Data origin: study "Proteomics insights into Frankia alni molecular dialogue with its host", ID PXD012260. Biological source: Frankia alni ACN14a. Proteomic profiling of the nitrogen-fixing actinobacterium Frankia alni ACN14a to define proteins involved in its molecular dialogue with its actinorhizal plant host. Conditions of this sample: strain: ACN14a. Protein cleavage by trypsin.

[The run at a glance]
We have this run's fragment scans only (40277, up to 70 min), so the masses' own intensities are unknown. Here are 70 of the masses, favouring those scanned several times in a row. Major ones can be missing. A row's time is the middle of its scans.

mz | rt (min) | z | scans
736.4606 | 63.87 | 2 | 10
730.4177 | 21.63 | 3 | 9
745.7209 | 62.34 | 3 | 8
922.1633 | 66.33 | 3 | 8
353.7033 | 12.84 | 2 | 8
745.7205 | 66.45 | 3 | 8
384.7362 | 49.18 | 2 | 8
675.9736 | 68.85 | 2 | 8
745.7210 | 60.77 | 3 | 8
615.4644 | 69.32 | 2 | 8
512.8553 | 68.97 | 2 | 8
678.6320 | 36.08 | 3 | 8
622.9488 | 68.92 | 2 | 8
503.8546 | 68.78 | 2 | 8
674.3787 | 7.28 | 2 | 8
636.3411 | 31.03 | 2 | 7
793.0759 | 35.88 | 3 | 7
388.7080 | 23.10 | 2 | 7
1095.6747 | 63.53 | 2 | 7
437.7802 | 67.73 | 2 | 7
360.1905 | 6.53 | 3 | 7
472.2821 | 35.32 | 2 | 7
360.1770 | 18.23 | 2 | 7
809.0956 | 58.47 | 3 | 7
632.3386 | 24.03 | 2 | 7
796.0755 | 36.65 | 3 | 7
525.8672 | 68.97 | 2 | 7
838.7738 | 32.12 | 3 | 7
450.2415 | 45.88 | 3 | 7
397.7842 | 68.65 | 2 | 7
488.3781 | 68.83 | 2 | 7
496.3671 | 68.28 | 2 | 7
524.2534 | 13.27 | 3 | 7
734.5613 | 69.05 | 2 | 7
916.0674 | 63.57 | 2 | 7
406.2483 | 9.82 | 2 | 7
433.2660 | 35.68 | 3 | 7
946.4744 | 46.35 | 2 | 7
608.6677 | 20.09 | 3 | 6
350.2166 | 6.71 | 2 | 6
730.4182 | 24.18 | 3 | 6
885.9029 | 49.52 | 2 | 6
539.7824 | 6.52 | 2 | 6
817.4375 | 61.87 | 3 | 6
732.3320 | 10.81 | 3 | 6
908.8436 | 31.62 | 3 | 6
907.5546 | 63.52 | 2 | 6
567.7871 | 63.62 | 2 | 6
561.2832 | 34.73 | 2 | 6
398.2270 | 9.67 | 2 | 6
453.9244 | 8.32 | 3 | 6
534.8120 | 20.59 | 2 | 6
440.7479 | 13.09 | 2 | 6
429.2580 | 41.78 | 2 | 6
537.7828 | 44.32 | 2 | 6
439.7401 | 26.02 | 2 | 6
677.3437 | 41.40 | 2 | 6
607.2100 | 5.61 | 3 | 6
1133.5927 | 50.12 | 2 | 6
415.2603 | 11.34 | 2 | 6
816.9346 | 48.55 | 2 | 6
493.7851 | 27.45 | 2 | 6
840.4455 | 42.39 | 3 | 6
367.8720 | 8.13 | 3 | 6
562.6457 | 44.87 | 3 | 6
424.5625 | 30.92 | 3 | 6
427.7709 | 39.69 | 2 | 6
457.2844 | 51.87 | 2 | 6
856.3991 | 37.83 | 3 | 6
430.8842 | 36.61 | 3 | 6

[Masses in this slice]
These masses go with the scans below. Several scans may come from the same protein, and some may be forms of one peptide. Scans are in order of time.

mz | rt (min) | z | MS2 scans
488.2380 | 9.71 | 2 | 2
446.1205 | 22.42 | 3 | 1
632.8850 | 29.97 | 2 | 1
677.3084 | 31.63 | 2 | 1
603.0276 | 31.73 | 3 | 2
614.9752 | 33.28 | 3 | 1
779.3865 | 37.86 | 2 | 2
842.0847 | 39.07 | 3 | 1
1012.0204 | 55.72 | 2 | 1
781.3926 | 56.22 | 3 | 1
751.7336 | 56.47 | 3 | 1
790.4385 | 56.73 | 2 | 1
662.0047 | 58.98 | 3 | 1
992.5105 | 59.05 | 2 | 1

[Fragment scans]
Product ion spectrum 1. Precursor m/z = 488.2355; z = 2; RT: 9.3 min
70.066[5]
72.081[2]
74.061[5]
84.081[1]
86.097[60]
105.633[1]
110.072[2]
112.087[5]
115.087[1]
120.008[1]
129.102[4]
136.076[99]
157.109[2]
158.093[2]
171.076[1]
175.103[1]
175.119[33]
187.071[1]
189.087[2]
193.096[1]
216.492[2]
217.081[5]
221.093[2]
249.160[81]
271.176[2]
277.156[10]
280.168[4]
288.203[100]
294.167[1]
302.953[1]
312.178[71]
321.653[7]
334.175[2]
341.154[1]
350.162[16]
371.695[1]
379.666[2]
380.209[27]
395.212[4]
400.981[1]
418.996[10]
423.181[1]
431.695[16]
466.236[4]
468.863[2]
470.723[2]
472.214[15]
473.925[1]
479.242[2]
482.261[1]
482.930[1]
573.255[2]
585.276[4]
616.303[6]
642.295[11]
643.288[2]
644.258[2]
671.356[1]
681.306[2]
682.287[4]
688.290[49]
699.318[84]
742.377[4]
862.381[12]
Assignments:
m/z 175.12: y1
m/z 312.18: y2
m/z 585.28: y5
m/z 642.30: y6
m/z 321.65: y6++
m/z 699.32: y7
m/z 350.16: y7++
m/z 862.38: y8
m/z 431.70: y8++
m/z 277.16: b2
m/z 334.18: b3
m/z 157.11: y1-H2O
m/z 158.09: y1-NH3
m/z 294.17: y2-H2O
m/z 681.31: y7-H2O
m/z 682.29: y7-NH3
m/z 341.15: y7-H2O++
m/z 423.18: y8-NH3++
m/z 249.16: a2
m/z 189.09: internal-TD-CO
m/z 193.10: internal-YG-CO
m/z 217.08: internal-TD
m/z 221.09: internal-YG
m/z 74.06: immonium T
m/z 86.10: immonium L/I
m/z 110.07: immonium H
m/z 112.09: immonium R-NH3
m/z 136.08: immonium Y
Peptide: LYGGGTDHR (confidence 0.99)

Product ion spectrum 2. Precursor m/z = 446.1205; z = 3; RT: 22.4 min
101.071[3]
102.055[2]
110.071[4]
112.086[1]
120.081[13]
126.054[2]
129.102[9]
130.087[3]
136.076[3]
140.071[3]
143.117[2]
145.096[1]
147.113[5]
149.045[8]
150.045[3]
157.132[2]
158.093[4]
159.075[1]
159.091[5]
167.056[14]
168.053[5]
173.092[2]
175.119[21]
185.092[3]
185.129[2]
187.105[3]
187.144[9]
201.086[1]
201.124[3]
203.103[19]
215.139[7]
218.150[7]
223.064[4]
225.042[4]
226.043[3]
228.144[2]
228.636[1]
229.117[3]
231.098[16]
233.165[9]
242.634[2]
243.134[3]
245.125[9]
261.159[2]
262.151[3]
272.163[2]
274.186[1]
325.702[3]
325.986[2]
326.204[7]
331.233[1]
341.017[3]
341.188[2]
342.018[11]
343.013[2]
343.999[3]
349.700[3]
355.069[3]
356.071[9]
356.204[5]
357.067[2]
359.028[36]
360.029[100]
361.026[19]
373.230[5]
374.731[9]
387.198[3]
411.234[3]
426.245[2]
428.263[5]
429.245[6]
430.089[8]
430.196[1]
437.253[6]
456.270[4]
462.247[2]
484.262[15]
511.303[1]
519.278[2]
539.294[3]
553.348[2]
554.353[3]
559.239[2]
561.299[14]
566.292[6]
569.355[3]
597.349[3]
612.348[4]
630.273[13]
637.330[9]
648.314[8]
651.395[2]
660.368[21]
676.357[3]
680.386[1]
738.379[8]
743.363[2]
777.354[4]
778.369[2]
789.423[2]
Assignments: none
Peptide: unidentified

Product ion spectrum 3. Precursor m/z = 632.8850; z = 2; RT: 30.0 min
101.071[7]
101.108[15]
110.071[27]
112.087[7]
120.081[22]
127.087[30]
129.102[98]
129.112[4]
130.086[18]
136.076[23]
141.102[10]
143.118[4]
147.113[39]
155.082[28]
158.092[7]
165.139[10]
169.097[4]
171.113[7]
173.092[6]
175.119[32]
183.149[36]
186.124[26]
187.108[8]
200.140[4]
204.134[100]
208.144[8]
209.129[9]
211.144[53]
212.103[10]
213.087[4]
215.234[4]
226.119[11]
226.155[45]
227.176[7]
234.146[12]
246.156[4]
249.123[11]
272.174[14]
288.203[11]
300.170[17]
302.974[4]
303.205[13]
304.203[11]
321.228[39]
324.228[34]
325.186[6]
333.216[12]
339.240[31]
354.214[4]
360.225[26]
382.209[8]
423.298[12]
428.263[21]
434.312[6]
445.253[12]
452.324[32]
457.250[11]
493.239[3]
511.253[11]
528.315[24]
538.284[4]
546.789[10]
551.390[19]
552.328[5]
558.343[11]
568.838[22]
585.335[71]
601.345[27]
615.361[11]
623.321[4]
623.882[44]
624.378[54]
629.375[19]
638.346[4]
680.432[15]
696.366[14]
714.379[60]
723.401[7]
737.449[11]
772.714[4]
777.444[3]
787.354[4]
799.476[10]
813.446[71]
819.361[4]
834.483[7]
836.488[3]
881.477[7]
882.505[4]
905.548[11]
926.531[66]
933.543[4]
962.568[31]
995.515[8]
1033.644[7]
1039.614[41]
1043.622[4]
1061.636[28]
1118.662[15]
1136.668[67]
Assignments:
m/z 147.11: y1
m/z 204.13: y2
m/z 303.21: y3
m/z 360.23: y4
m/z 528.32: y6
m/z 585.34: y7
m/z 714.38: y8
m/z 813.45: y9
m/z 926.53: y10
m/z 1039.61: y11
m/z 1136.67: y12
m/z 568.84: y12++
m/z 226.16: b2
m/z 339.24: b3
m/z 452.32: b4
m/z 551.39: b5
m/z 680.43: b6
m/z 737.45: b7
m/z 905.55: b9
m/z 962.57: b10
m/z 1061.64: b11
m/z 1118.66: b12
m/z 129.10: y1-H2O
m/z 130.09: y1-NH3
m/z 186.12: y2-H2O
m/z 187.11: y2-NH3
m/z 696.37: y8-H2O
m/z 208.14: b2-H2O
m/z 209.13: b2-NH3
m/z 321.23: b3-H2O
m/z 434.31: b4-H2O
m/z 1043.62: b11-H2O
m/z 101.11: a1
m/z 1033.64: a11
m/z 623.88: parent-H2O++
m/z 127.09: internal-GP-CO
m/z 141.10: internal-PA-CO
m/z 155.08: internal-GP
m/z 169.10: internal-PA
m/z 183.15: internal-PL-CO
m/z 211.14: internal-PL
m/z 226.12: internal-GPA
m/z 227.18: internal-LL
m/z 324.23: internal-PLL
m/z 325.19: internal-PAGV
m/z 382.21: internal-PAGVG
m/z 423.30: internal-PLLV
m/z 624.38: parent-H2O++ M+1
Peptide: KPLLVEGPAGVGK (confidence 0.99)

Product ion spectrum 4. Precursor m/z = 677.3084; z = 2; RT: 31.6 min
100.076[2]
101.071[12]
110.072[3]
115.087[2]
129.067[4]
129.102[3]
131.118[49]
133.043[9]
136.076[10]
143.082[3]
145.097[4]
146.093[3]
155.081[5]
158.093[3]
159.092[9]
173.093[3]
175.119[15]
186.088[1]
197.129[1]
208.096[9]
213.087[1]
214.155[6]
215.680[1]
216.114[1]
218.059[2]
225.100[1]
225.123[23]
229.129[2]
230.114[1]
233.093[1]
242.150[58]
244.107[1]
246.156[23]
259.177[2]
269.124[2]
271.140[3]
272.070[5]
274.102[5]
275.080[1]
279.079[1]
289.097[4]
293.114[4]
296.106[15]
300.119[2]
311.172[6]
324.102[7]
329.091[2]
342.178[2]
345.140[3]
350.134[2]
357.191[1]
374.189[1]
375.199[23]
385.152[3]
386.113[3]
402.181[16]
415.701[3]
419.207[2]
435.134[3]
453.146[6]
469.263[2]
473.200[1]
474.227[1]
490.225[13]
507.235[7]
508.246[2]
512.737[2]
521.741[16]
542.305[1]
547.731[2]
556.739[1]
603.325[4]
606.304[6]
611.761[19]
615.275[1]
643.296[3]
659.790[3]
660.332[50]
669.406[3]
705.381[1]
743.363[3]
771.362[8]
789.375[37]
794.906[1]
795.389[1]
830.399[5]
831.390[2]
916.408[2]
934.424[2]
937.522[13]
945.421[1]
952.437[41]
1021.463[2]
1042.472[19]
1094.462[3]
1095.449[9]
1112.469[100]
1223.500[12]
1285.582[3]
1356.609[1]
Assignments:
m/z 175.12: y1
m/z 246.16: y2
m/z 375.20: y3
m/z 490.23: y4
m/z 660.33: y6
m/z 789.38: y7
m/z 952.44: y8
m/z 1112.47: y9
m/z 556.74: y9++
m/z 242.15: b2
m/z 402.18: b3
m/z 158.09: y1-NH3
m/z 229.13: y2-NH3
m/z 357.19: y3-H2O
m/z 473.20: y4-NH3
m/z 771.36: y7-H2O
m/z 934.42: y8-H2O
m/z 1094.46: y9-H2O
m/z 1095.45: y9-NH3
m/z 547.73: y9-H2O++
m/z 1223.50: y10-NH3
m/z 611.76: y10-H2O++
m/z 225.12: b2-NH3
m/z 385.15: b3-NH3
m/z 214.16: a2
m/z 374.19: a3
m/z 289.10: internal-QC(cam)
m/z 293.11: internal-YE
m/z 296.11: internal-C(cam)Y-CO
m/z 324.10: internal-C(cam)Y
m/z 350.13: internal-YEG
m/z 435.13: internal-C(cam)YE-H2O
m/z 453.15: internal-C(cam)YE
m/z 101.07: immonium Q
m/z 133.04: immonium C(cam)
m/z 136.08: immonium Y
Peptide: LQC(cam)YEGLDEAR (confidence 0.99)
Probably co-isolated: ATQGC(cam)GVAGWPDSHVTAC(cam)R, 3+, precursor 677.30. Ions: b2 173.09, y4 507.24, y5 606.30, y6 743.36, y7 830.40, y8 945.42, y9 1042.47, y11 1285.58, y12 1356.61

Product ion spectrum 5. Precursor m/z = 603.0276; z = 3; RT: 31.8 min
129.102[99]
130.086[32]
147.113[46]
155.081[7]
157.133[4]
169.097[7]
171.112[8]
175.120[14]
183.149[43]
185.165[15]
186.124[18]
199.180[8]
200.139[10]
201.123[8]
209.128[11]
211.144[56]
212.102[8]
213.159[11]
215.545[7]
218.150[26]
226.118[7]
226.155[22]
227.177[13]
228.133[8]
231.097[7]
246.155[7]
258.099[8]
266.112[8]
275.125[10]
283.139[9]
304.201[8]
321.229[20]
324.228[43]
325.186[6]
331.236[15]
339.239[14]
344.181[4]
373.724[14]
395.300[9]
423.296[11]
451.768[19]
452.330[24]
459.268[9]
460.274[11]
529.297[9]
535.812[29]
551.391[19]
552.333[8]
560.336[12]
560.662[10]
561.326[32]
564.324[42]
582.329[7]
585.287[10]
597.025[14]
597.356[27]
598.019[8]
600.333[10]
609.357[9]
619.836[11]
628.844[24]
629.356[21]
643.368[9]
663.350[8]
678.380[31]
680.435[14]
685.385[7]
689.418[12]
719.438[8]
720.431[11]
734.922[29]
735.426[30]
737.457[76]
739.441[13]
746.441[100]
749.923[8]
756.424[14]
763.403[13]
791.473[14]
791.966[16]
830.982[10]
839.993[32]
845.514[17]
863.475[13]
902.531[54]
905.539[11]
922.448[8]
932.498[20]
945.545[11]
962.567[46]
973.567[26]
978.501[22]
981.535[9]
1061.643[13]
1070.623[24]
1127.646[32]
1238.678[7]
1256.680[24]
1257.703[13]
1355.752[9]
Compared with scan 3, the neutral mass is about 542.31 Da heavier. The peaks in common include scan 3's b3, b5, b6, b7, b9, b10, b11 and y1. Shifted by that mass: scan 3's y2 to 746.44 (y7 here), y3 to 845.51 (y8 here), y4 to 902.53 (y9 here), y6 to 1070.62 (y11 here), y7 to 1127.65 (y12 here).
Assignments:
m/z 147.11: y1
m/z 218.15: y2
m/z 331.24: y3
m/z 460.27: y4
m/z 561.33: y5
m/z 689.42: y6
m/z 746.44: y7
m/z 373.72: y7++
m/z 845.51: y8
m/z 902.53: y9
m/z 451.77: y9++
m/z 973.57: y10
m/z 1070.62: y11
m/z 535.81: y11++
m/z 1127.65: y12
m/z 564.32: y12++
m/z 1256.68: y13
m/z 628.84: y13++
m/z 1355.75: y14
m/z 678.38: y14++
m/z 734.92: y15++
m/z 791.47: y16++
m/z 839.99: y17++
m/z 226.16: b2
m/z 339.24: b3
m/z 551.39: b5
m/z 680.44: b6
m/z 737.46: b7
m/z 905.54: b9
m/z 962.57: b10
m/z 1061.64: b11
m/z 830.98: b17++
m/z 129.10: y1-H2O
m/z 130.09: y1-NH3
m/z 200.14: y2-H2O
m/z 201.12: y2-NH3
m/z 1238.68: y13-H2O
m/z 619.84: y13-H2O++
m/z 209.13: b2-NH3
m/z 321.23: b3-H2O
m/z 719.44: b7-H2O
m/z 720.43: b7-NH3
m/z 945.55: b10-NH3
m/z 597.03: parent-H2O+++
m/z 597.36: parent-NH3+++
m/z 155.08: internal-GP
m/z 169.10: internal-PA
m/z 183.15: internal-PL-CO
m/z 185.17: internal-LV-CO
m/z 186.12: internal-GK
m/z 199.18: internal-LL-CO
m/z 211.14: internal-PL
m/z 213.16: internal-LV
m/z 226.12: internal-GPA
m/z 227.18: internal-LL
m/z 228.13: internal-AGV
m/z 231.10: internal-TE
m/z 283.14: internal-GPAG
m/z 324.23: internal-PLL
m/z 325.19: internal-PAGV
m/z 344.18: internal-TEL
m/z 423.30: internal-PLLV
m/z 609.36: internal-PLLVEG
m/z 735.43: y15++ M+1
Peptide: KPLLVEGPAGVGKTELAK (confidence 0.99)

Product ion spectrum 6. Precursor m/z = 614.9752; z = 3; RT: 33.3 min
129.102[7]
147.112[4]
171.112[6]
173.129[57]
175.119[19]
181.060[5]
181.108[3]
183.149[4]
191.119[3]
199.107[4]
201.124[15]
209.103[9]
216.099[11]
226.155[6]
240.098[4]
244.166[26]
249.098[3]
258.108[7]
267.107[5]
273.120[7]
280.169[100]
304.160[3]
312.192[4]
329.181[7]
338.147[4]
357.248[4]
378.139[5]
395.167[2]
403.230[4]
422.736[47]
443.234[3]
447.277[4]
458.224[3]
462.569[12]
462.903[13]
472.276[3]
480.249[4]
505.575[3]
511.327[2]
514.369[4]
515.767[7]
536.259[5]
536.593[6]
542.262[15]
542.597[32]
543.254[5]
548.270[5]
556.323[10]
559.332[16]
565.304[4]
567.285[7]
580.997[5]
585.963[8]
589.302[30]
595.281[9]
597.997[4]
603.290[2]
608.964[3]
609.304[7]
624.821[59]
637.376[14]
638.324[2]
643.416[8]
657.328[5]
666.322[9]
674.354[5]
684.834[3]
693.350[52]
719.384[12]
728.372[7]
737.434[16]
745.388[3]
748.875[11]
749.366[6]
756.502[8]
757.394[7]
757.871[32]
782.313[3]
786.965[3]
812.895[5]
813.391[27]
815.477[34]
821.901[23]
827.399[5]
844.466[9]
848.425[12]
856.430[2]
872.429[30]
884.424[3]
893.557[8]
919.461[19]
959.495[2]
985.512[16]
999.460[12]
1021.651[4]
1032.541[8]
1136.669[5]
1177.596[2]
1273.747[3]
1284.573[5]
Assignments:
m/z 175.12: y1
m/z 304.16: y2
m/z 559.33: y4
m/z 280.17: y4++
m/z 674.35: y5
m/z 745.39: y6
m/z 844.47: y7
m/z 422.74: y7++
m/z 959.50: y8
m/z 480.25: y8++
m/z 515.77: y9++
m/z 1177.60: y10
m/z 589.30: y10++
m/z 624.82: y11++
m/z 693.35: y12++
m/z 757.87: y13++
m/z 821.90: y14++
m/z 548.27: y14+++
m/z 585.96: y15+++
m/z 201.12: b2
m/z 329.18: b3
m/z 458.22: b4
m/z 595.28: b5
m/z 666.32: b6
m/z 813.39: b7
m/z 884.42: b8
m/z 999.46: b9
m/z 1284.57: b12
m/z 443.23: y3-NH3
m/z 657.33: y5-NH3
m/z 728.37: y6-NH3
m/z 684.83: y12-NH3++
m/z 749.37: y13-NH3++
m/z 812.90: y14-H2O++
m/z 173.13: a2
m/z 567.29: a5
m/z 638.32: a6
m/z 856.43: a8
m/z 609.30: parent-NH3+++
m/z 171.11: internal-VA
m/z 181.11: internal-HA-CO
m/z 209.10: internal-HA
m/z 240.10: internal-QE-H2O
m/z 249.10: internal-EH-H2O
m/z 258.11: internal-QE
m/z 267.11: internal-EH
m/z 338.15: internal-EHA
m/z 395.17: internal-QEH
Peptide: SLQEHAFADVADVRER (confidence 0.99)

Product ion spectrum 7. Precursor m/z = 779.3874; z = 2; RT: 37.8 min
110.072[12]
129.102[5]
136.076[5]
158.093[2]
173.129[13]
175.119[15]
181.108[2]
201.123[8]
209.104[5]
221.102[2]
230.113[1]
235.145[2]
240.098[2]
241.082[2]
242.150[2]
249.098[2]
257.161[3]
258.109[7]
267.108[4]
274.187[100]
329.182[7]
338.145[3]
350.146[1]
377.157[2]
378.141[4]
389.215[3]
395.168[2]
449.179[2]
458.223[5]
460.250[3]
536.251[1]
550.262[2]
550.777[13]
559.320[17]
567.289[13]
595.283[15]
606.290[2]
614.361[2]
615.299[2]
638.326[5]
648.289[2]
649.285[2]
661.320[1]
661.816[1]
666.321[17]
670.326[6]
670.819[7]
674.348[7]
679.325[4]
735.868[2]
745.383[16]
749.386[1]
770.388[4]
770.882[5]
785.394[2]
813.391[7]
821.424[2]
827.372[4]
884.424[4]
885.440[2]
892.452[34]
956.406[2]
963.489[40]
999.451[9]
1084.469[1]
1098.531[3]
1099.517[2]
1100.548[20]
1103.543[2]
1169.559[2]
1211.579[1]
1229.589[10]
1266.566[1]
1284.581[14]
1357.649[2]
Relative to scan 6, this peptide measures about 285.14 Da lighter. Recurring here: that scan's b4, b5, b6, b7, b8, b9, b12 and y1. Shifted by that mass: scan 6's y4 to 274.19 (y2 here), y5 to 389.22 (y3 here), y6 to 460.25 (y4 here), y7 to 559.32 (y5 here), y8 to 674.35 (y6 here).
Assignments:
m/z 175.12: y1
m/z 274.19: y2
m/z 389.22: y3
m/z 460.25: y4
m/z 559.32: y5
m/z 674.35: y6
m/z 745.38: y7
m/z 892.45: y8
m/z 963.49: y9
m/z 1100.55: y10
m/z 550.78: y10++
m/z 1229.59: y11
m/z 615.30: y11++
m/z 1357.65: y12
m/z 679.33: y12++
m/z 735.87: y13++
m/z 201.12: b2
m/z 329.18: b3
m/z 458.22: b4
m/z 595.28: b5
m/z 666.32: b6
m/z 813.39: b7
m/z 884.42: b8
m/z 999.45: b9
m/z 1098.53: b10
m/z 1169.56: b11
m/z 1284.58: b12
m/z 158.09: y1-NH3
m/z 257.16: y2-NH3
m/z 1211.58: y11-H2O
m/z 606.29: y11-H2O++
m/z 670.33: y12-H2O++
m/z 670.82: y12-NH3++
m/z 1266.57: b12-H2O
m/z 173.13: a2
m/z 567.29: a5
m/z 638.33: a6
m/z 785.39: a7
m/z 770.39: parent-H2O++
m/z 181.11: internal-HA-CO
m/z 209.10: internal-HA
m/z 230.11: internal-QE-CO
m/z 240.10: internal-QE-H2O
m/z 242.15: internal-LQ
m/z 249.10: internal-EH-H2O
m/z 258.11: internal-QE
m/z 267.11: internal-EH
m/z 338.15: internal-EHA
m/z 377.16: internal-QEH-H2O
m/z 395.17: internal-QEH
m/z 110.07: immonium H
Peptide: SLQEHAFADVADVR (confidence 0.99)

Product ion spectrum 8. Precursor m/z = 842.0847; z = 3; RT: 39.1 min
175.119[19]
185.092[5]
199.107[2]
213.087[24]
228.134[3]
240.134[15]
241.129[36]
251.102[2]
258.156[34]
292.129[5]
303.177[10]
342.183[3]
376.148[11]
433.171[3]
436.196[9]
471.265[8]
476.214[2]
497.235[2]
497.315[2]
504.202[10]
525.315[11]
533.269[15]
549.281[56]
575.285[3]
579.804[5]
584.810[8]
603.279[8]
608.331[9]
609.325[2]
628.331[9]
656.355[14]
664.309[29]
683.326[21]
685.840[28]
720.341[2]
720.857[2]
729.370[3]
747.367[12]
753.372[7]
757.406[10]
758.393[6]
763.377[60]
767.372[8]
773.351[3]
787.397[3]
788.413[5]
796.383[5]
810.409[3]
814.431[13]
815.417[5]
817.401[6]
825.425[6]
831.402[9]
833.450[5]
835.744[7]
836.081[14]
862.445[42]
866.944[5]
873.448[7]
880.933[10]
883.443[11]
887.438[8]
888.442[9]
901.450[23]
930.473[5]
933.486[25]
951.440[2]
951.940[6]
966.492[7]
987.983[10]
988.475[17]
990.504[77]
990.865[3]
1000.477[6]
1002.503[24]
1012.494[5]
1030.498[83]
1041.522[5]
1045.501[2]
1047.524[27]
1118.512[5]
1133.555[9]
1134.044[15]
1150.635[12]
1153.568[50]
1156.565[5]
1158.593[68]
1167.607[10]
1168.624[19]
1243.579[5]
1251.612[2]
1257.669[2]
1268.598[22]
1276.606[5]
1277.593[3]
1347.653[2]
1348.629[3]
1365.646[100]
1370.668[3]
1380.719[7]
Assignments: none
Peptide: no peptide assigned
Seems to contain ions of: TRPGIMTGSEKPDYGAVVDIC(cam)TR, 3+, precursor 841.75. Ions: y1 175.12, b2 258.16, y3 436.20, b5 525.32, y4 549.28, b6 656.36, y5 664.31, b7 757.41, y6 763.38, y7 862.45, b9 901.45, y8 933.49, y9 990.50, b10 1030.50, y10 1153.57, b11 1158.59, y11 1268.60, y12 1365.65, b13 1370.67

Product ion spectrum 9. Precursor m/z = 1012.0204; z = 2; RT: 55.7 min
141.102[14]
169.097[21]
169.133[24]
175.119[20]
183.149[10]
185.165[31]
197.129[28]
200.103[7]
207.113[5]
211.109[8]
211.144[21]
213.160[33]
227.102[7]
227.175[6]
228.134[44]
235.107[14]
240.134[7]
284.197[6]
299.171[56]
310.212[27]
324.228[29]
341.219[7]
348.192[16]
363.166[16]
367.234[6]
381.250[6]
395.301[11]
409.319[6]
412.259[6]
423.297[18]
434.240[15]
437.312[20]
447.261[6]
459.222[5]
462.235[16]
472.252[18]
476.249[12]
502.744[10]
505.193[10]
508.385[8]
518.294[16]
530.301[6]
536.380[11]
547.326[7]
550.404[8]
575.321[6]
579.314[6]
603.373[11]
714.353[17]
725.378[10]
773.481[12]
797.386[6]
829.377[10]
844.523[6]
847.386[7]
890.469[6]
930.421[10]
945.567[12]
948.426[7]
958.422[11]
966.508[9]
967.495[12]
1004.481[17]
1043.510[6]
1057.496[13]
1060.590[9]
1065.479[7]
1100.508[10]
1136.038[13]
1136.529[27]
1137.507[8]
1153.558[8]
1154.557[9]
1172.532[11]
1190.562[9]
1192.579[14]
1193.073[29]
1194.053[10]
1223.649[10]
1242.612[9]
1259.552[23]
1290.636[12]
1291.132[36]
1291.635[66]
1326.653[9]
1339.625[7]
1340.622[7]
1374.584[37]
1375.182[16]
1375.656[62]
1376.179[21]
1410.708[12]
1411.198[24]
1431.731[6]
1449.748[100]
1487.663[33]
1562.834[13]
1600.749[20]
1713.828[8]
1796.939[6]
Assignments:
m/z 175.12: y1
m/z 472.25: y4
m/z 714.35: y6
m/z 829.38: y7
m/z 958.42: y8
m/z 1057.50: y9
m/z 1259.55: y11
m/z 1374.58: y12
m/z 1487.66: y13
m/z 1600.75: y14
m/z 1713.83: y15
m/z 197.13: b2
m/z 310.21: b3
m/z 423.30: b4
m/z 536.38: b5
m/z 169.13: a2
m/z 395.30: a4
m/z 508.39: a5
m/z 324.23: internal-PLL
m/z 437.31: internal-PLLL
Peptide: VPLLLLDSDVEDNQPAER (confidence 0.99)
Probably co-isolated: VQAYLPEYDTAGLTIEIK, 2+, precursor 1012.53. Ions: b2 228.13, b3 299.17, b4 462.24, b5 575.32, y5 603.37, y7 773.48, y9 945.57, y10 1060.59, y11 1223.65, y13 1449.75, y14 1562.83, y16 1796.94

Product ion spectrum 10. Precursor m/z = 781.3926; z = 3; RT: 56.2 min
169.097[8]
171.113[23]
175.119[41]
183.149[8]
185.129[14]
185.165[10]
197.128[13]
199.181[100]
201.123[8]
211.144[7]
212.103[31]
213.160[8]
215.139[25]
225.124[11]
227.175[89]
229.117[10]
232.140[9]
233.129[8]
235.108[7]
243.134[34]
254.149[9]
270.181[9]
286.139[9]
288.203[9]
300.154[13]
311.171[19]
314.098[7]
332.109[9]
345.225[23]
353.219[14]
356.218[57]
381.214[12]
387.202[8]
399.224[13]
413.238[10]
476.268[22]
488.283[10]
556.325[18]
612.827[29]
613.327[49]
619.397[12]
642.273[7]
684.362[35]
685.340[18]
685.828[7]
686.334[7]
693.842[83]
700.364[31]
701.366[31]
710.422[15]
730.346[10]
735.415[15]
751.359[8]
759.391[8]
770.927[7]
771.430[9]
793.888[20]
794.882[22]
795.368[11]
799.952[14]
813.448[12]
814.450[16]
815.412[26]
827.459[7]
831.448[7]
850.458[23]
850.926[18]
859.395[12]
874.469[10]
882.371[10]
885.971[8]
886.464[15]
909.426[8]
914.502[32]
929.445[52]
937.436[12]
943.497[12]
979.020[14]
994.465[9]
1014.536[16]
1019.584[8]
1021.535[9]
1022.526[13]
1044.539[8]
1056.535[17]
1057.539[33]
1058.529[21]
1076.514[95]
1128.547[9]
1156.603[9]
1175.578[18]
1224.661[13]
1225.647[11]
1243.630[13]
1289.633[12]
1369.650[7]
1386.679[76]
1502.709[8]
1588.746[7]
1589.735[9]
Assignments:
m/z 175.12: y1
m/z 288.20: y2
m/z 345.23: y3
m/z 476.27: y4
m/z 613.33: y5
m/z 684.36: y6
m/z 815.41: y7
m/z 929.45: y8
m/z 1076.51: y9
m/z 1175.58: y10
m/z 1289.63: y11
m/z 1386.68: y12
m/z 693.84: y12++
m/z 751.36: y13++
m/z 1588.75: y14
m/z 794.88: y14++
m/z 859.40: y15++
m/z 937.44: y17++
m/z 227.18: b2
m/z 356.22: b3
m/z 1369.65: y12-NH3
m/z 685.34: y12-NH3++
m/z 199.18: a2
m/z 201.12: internal-VE-CO
m/z 212.10: internal-PN
m/z 215.14: internal-LE-CO
m/z 225.12: internal-LE-H2O
m/z 229.12: internal-VE
m/z 243.13: internal-LE
m/z 270.18: internal-LGV
m/z 286.14: internal-GVE
m/z 300.15: internal-ELG
m/z 311.17: internal-PNV
m/z 314.10: internal-ESD-H2O
m/z 332.11: internal-ESD
m/z 399.22: internal-ELGV
m/z 413.24: internal-LELG
Peptide: ILELGVESDPNVFNMAHMGLR (confidence 0.99)
Probably co-isolated: GIFSVNELPDLAER, 2+, precursor 780.41. Ions: b2 171.11, y4 488.28, y6 700.36, y7 813.45, y9 1056.54

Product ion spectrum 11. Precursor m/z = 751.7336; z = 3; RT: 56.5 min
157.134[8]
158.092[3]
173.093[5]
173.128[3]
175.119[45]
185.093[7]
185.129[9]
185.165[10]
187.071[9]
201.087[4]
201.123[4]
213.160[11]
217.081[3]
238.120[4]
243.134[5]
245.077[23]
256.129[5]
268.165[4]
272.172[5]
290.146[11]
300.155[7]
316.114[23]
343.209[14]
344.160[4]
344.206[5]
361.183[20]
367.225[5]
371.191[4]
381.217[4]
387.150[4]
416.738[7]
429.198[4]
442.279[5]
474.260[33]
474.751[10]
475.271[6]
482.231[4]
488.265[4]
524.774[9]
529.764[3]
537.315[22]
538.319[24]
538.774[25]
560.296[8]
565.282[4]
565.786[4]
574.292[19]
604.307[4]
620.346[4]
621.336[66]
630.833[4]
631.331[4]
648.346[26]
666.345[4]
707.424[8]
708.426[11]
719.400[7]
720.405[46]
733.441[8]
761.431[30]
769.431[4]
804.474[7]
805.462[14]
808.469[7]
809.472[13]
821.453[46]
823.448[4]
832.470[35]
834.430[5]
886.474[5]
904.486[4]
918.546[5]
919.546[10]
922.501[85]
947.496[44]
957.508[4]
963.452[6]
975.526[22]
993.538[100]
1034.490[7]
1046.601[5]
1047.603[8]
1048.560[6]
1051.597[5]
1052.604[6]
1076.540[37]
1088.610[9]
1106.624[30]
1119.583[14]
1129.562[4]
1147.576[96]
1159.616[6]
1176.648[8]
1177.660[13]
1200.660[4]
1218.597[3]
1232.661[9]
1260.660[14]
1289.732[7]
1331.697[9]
Assignments:
m/z 175.12: y1
m/z 290.15: y2
m/z 361.18: y3
m/z 621.34: y5
m/z 720.41: y6
m/z 821.45: y7
m/z 922.50: y8
m/z 993.54: y9
m/z 1106.62: y10
m/z 1177.66: y11
m/z 648.35: b6
m/z 761.43: b7
m/z 381.22: b7++
m/z 832.47: b8
m/z 416.74: b8++
m/z 947.50: b9
m/z 1076.54: b10
m/z 538.77: b10++
m/z 1147.58: b11
m/z 574.29: b11++
m/z 1260.66: b12
m/z 630.83: b12++
m/z 1331.70: b13
m/z 158.09: y1-NH3
m/z 344.16: y3-NH3
m/z 604.31: y5-NH3
m/z 904.49: y8-H2O
m/z 975.53: y9-H2O
m/z 488.27: y9-H2O++
m/z 1088.61: y10-H2O
m/z 529.76: b10-H2O++
m/z 1129.56: b11-H2O
m/z 565.28: b11-H2O++
m/z 733.44: a7
m/z 804.47: a8
m/z 1119.58: a11
m/z 1232.66: a12
m/z 157.13: internal-LA-CO
m/z 173.09: internal-AT
m/z 173.13: internal-TV-CO
m/z 185.13: internal-LA
m/z 187.07: internal-AD
m/z 201.09: internal-EA
m/z 201.12: internal-TV
m/z 217.08: internal-DE-CO
m/z 245.08: internal-DE
m/z 300.16: internal-LAD
m/z 316.11: internal-ADE
m/z 387.15: internal-ADEA
m/z 429.20: internal-LADE
m/z 565.79: b11-H2O++ M+1
m/z 631.33: b12++ M+1
Peptide: LRGTGYLADEAIATTVFLADR (confidence 0.99)

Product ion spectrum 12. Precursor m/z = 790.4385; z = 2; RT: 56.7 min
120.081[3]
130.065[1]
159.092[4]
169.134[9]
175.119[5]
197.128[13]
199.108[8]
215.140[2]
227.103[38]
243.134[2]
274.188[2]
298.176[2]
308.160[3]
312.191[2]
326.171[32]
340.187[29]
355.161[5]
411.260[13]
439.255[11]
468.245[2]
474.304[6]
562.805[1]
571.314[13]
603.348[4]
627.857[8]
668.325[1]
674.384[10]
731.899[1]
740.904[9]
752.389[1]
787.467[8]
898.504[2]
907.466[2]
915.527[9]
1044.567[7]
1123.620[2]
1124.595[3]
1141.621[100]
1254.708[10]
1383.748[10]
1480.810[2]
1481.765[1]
Assignments:
m/z 175.12: y1
m/z 274.19: y2
m/z 474.30: y4
m/z 603.35: y5
m/z 674.38: y6
m/z 787.47: y7
m/z 915.53: y8
m/z 1044.57: y9
m/z 1141.62: y10
m/z 571.31: y10++
m/z 1254.71: y11
m/z 627.86: y11++
m/z 1383.75: y12
m/z 1480.81: y13
m/z 740.90: y13++
m/z 197.13: b2
m/z 326.17: b3
m/z 439.26: b4
m/z 898.50: y8-NH3
m/z 1123.62: y10-H2O
m/z 1124.60: y10-NH3
m/z 562.81: y10-NH3++
m/z 731.90: y13-H2O++
m/z 308.16: b3-H2O
m/z 169.13: a2
m/z 298.18: a3
m/z 411.26: a4
m/z 199.11: internal-PE-CO
m/z 215.14: internal-EL-CO
m/z 227.10: internal-PE
m/z 243.13: internal-EL
m/z 340.19: internal-PEL
m/z 355.16: internal-PEQ
m/z 468.25: internal-LPEQ
m/z 668.33: internal-PEQLAE
Peptide: VPELPEQLAESLVR (confidence 0.99)

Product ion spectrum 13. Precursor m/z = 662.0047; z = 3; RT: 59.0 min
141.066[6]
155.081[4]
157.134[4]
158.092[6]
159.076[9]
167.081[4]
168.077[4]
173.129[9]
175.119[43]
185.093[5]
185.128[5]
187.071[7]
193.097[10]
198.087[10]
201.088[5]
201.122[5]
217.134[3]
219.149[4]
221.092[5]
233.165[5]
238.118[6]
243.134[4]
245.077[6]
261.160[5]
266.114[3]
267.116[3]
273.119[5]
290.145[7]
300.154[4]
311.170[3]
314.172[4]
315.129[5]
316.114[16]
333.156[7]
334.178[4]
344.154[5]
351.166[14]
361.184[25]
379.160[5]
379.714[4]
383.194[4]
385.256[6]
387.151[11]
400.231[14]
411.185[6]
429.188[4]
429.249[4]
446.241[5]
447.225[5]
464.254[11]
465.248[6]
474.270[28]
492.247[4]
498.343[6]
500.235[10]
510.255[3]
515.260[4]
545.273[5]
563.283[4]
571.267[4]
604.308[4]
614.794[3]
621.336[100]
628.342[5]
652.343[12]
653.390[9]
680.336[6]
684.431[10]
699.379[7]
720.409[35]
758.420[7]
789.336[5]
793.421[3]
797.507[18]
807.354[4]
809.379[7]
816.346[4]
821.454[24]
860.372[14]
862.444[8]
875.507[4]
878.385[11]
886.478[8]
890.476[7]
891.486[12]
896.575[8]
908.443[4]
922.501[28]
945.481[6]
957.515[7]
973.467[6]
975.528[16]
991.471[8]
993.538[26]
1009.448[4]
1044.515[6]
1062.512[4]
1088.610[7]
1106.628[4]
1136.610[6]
Compared with scan 11, this peptide measures about 269.19 Da lighter. The peaks in common include scan 11's y2, y3, y5, y6, y7, y8, y9 and y10. Shifted by that mass: that scan's b6 to 379.16 (b4 here), b7 to 492.25 (b5 here), b8 to 563.28 (b6 here), b10 to 807.35 (b8 here), b11 to 878.39 (b9 here).
Assignments:
m/z 175.12: y1
m/z 290.15: y2
m/z 361.18: y3
m/z 474.27: y4
m/z 621.34: y5
m/z 311.17: y5++
m/z 720.41: y6
m/z 821.45: y7
m/z 922.50: y8
m/z 993.54: y9
m/z 1106.63: y10
m/z 159.08: b2
m/z 379.16: b4
m/z 492.25: b5
m/z 563.28: b6
m/z 807.35: b8
m/z 878.39: b9
m/z 991.47: b10
m/z 1062.51: b11
m/z 158.09: y1-NH3
m/z 273.12: y2-NH3
m/z 344.15: y3-NH3
m/z 604.31: y5-NH3
m/z 975.53: y9-H2O
m/z 1088.61: y10-H2O
m/z 141.07: b2-H2O
m/z 198.09: b3-H2O
m/z 545.27: b6-H2O
m/z 789.34: b8-H2O
m/z 860.37: b9-H2O
m/z 973.47: b10-H2O
m/z 351.17: a4
m/z 464.25: a5
m/z 157.13: internal-LA-CO
m/z 173.13: internal-TV-CO
m/z 185.13: internal-LA
m/z 187.07: internal-AD
m/z 193.10: internal-GY-CO
m/z 201.09: internal-EA
m/z 201.12: internal-TV
m/z 221.09: internal-GY
m/z 233.17: internal-FL-CO
m/z 245.08: internal-DE
m/z 261.16: internal-FL
m/z 300.15: internal-LAD
m/z 314.17: internal-EAI
m/z 316.11: internal-ADE
m/z 334.18: internal-GYL
m/z 387.15: internal-ADEA
m/z 447.23: internal-FLAD
Peptide: GTGYLADEAIATTVFLADR (confidence 0.99)

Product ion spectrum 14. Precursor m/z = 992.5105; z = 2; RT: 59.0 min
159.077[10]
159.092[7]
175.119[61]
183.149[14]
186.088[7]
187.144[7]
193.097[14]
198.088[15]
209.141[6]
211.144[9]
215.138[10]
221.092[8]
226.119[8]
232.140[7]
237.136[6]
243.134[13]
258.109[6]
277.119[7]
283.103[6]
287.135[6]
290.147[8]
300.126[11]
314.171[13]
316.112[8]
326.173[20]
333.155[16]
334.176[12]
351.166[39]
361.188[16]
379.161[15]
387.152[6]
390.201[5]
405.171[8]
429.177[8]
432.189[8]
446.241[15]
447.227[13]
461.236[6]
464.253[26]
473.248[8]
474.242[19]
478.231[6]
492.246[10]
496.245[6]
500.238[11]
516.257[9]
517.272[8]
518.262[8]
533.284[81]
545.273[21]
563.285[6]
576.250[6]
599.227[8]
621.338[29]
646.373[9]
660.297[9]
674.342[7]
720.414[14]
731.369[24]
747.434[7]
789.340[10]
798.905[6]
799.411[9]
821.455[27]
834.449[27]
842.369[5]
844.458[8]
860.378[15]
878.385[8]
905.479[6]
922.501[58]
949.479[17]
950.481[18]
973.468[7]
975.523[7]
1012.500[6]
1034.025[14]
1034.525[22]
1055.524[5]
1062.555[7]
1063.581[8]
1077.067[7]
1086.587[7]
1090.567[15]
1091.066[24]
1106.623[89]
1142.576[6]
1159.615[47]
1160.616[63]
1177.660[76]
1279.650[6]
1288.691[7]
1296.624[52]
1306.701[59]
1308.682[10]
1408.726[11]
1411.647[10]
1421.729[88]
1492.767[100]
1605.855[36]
Same neutral mass as scan 13, at another charge and at about the same time. The peaks in common include scan 13's b9, y1, y2, y3, y5, y7, y8 and y10.
Assignments:
m/z 175.12: y1
m/z 290.15: y2
m/z 361.19: y3
m/z 621.34: y5
m/z 821.46: y7
m/z 922.50: y8
m/z 1106.62: y10
m/z 1177.66: y11
m/z 1306.70: y12
m/z 1421.73: y13
m/z 1492.77: y14
m/z 1605.86: y15
m/z 159.08: b2
m/z 379.16: b4
m/z 492.25: b5
m/z 563.29: b6
m/z 878.39: b9
m/z 905.48: y8-NH3
m/z 975.52: y9-H2O
m/z 1288.69: y12-H2O
m/z 198.09: b3-H2O
m/z 545.27: b6-H2O
m/z 660.30: b7-H2O
m/z 789.34: b8-H2O
m/z 860.38: b9-H2O
m/z 973.47: b10-H2O
m/z 351.17: a4
m/z 464.25: a5
m/z 193.10: internal-GY-CO
m/z 221.09: internal-GY
m/z 314.17: internal-EAI
m/z 316.11: internal-ADE
m/z 334.18: internal-GYL
m/z 387.15: internal-ADEA
m/z 447.23: internal-FLAD
Peptide: GTGYLADEAIATTVFLADR (confidence 0.90)
Probably co-isolated: NGQEFDTTWGTGQAATFPLDSTIPGFGR, 3+, precursor 991.13. Ions: y2 232.14, y5 533.28, y8 834.45, y9 949.48, y10 1062.56, y11 1159.62

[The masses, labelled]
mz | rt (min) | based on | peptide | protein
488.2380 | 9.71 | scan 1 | LYGGGTDHR | glgP
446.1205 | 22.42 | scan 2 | unlabelled | -
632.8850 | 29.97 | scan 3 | KPLLVEGPAGVGK | AAA+ ATPase domain-containing protein (Q0RPF1)
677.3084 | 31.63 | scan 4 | LQC(cam)YEGLDEAR | AAA+ ATPase domain-containing protein (Q0RPF1)
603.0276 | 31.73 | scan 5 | KPLLVEGPAGVGKTELAK | AAA+ ATPase domain-containing protein (Q0RPF1)
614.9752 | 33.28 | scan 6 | SLQEHAFADVADVRER | AAA+ ATPase domain-containing protein (Q0RPF1)
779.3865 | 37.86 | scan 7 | SLQEHAFADVADVR | AAA+ ATPase domain-containing protein (Q0RPF1)
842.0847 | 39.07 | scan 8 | unlabelled | -
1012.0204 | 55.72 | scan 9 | VPLLLLDSDVEDNQPAER | glgP
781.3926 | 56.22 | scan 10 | ILELGVESDPNVFNMAHMGLR | glgP
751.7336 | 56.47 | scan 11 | LRGTGYLADEAIATTVFLADR | AAA+ ATPase domain-containing protein (Q0RPF1)
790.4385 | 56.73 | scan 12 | VPELPEQLAESLVR | AAA+ ATPase domain-containing protein (Q0RPF1)
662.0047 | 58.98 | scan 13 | GTGYLADEAIATTVFLADR | AAA+ ATPase domain-containing protein (Q0RPF1)
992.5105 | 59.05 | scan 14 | GTGYLADEAIATTVFLADR | AAA+ ATPase domain-containing protein (Q0RPF1)

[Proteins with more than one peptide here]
- Scans 1, 9 and 10: 3 peptides of glycogen phosphorylase (glgP, Q0RDG0). These scans cover residues 217-234, 240-248 and 352-372 of its 852 residues.
- Scans 3, 4, 5, 6, 7, 11, 12, 13 and 14: 8 peptides of AAA+ ATPase domain-containing protein (FRAAL1932, Q0RPF1). These scans cover residues 10-46, 49-66, 79-89 and 225-238 of its 303 residues.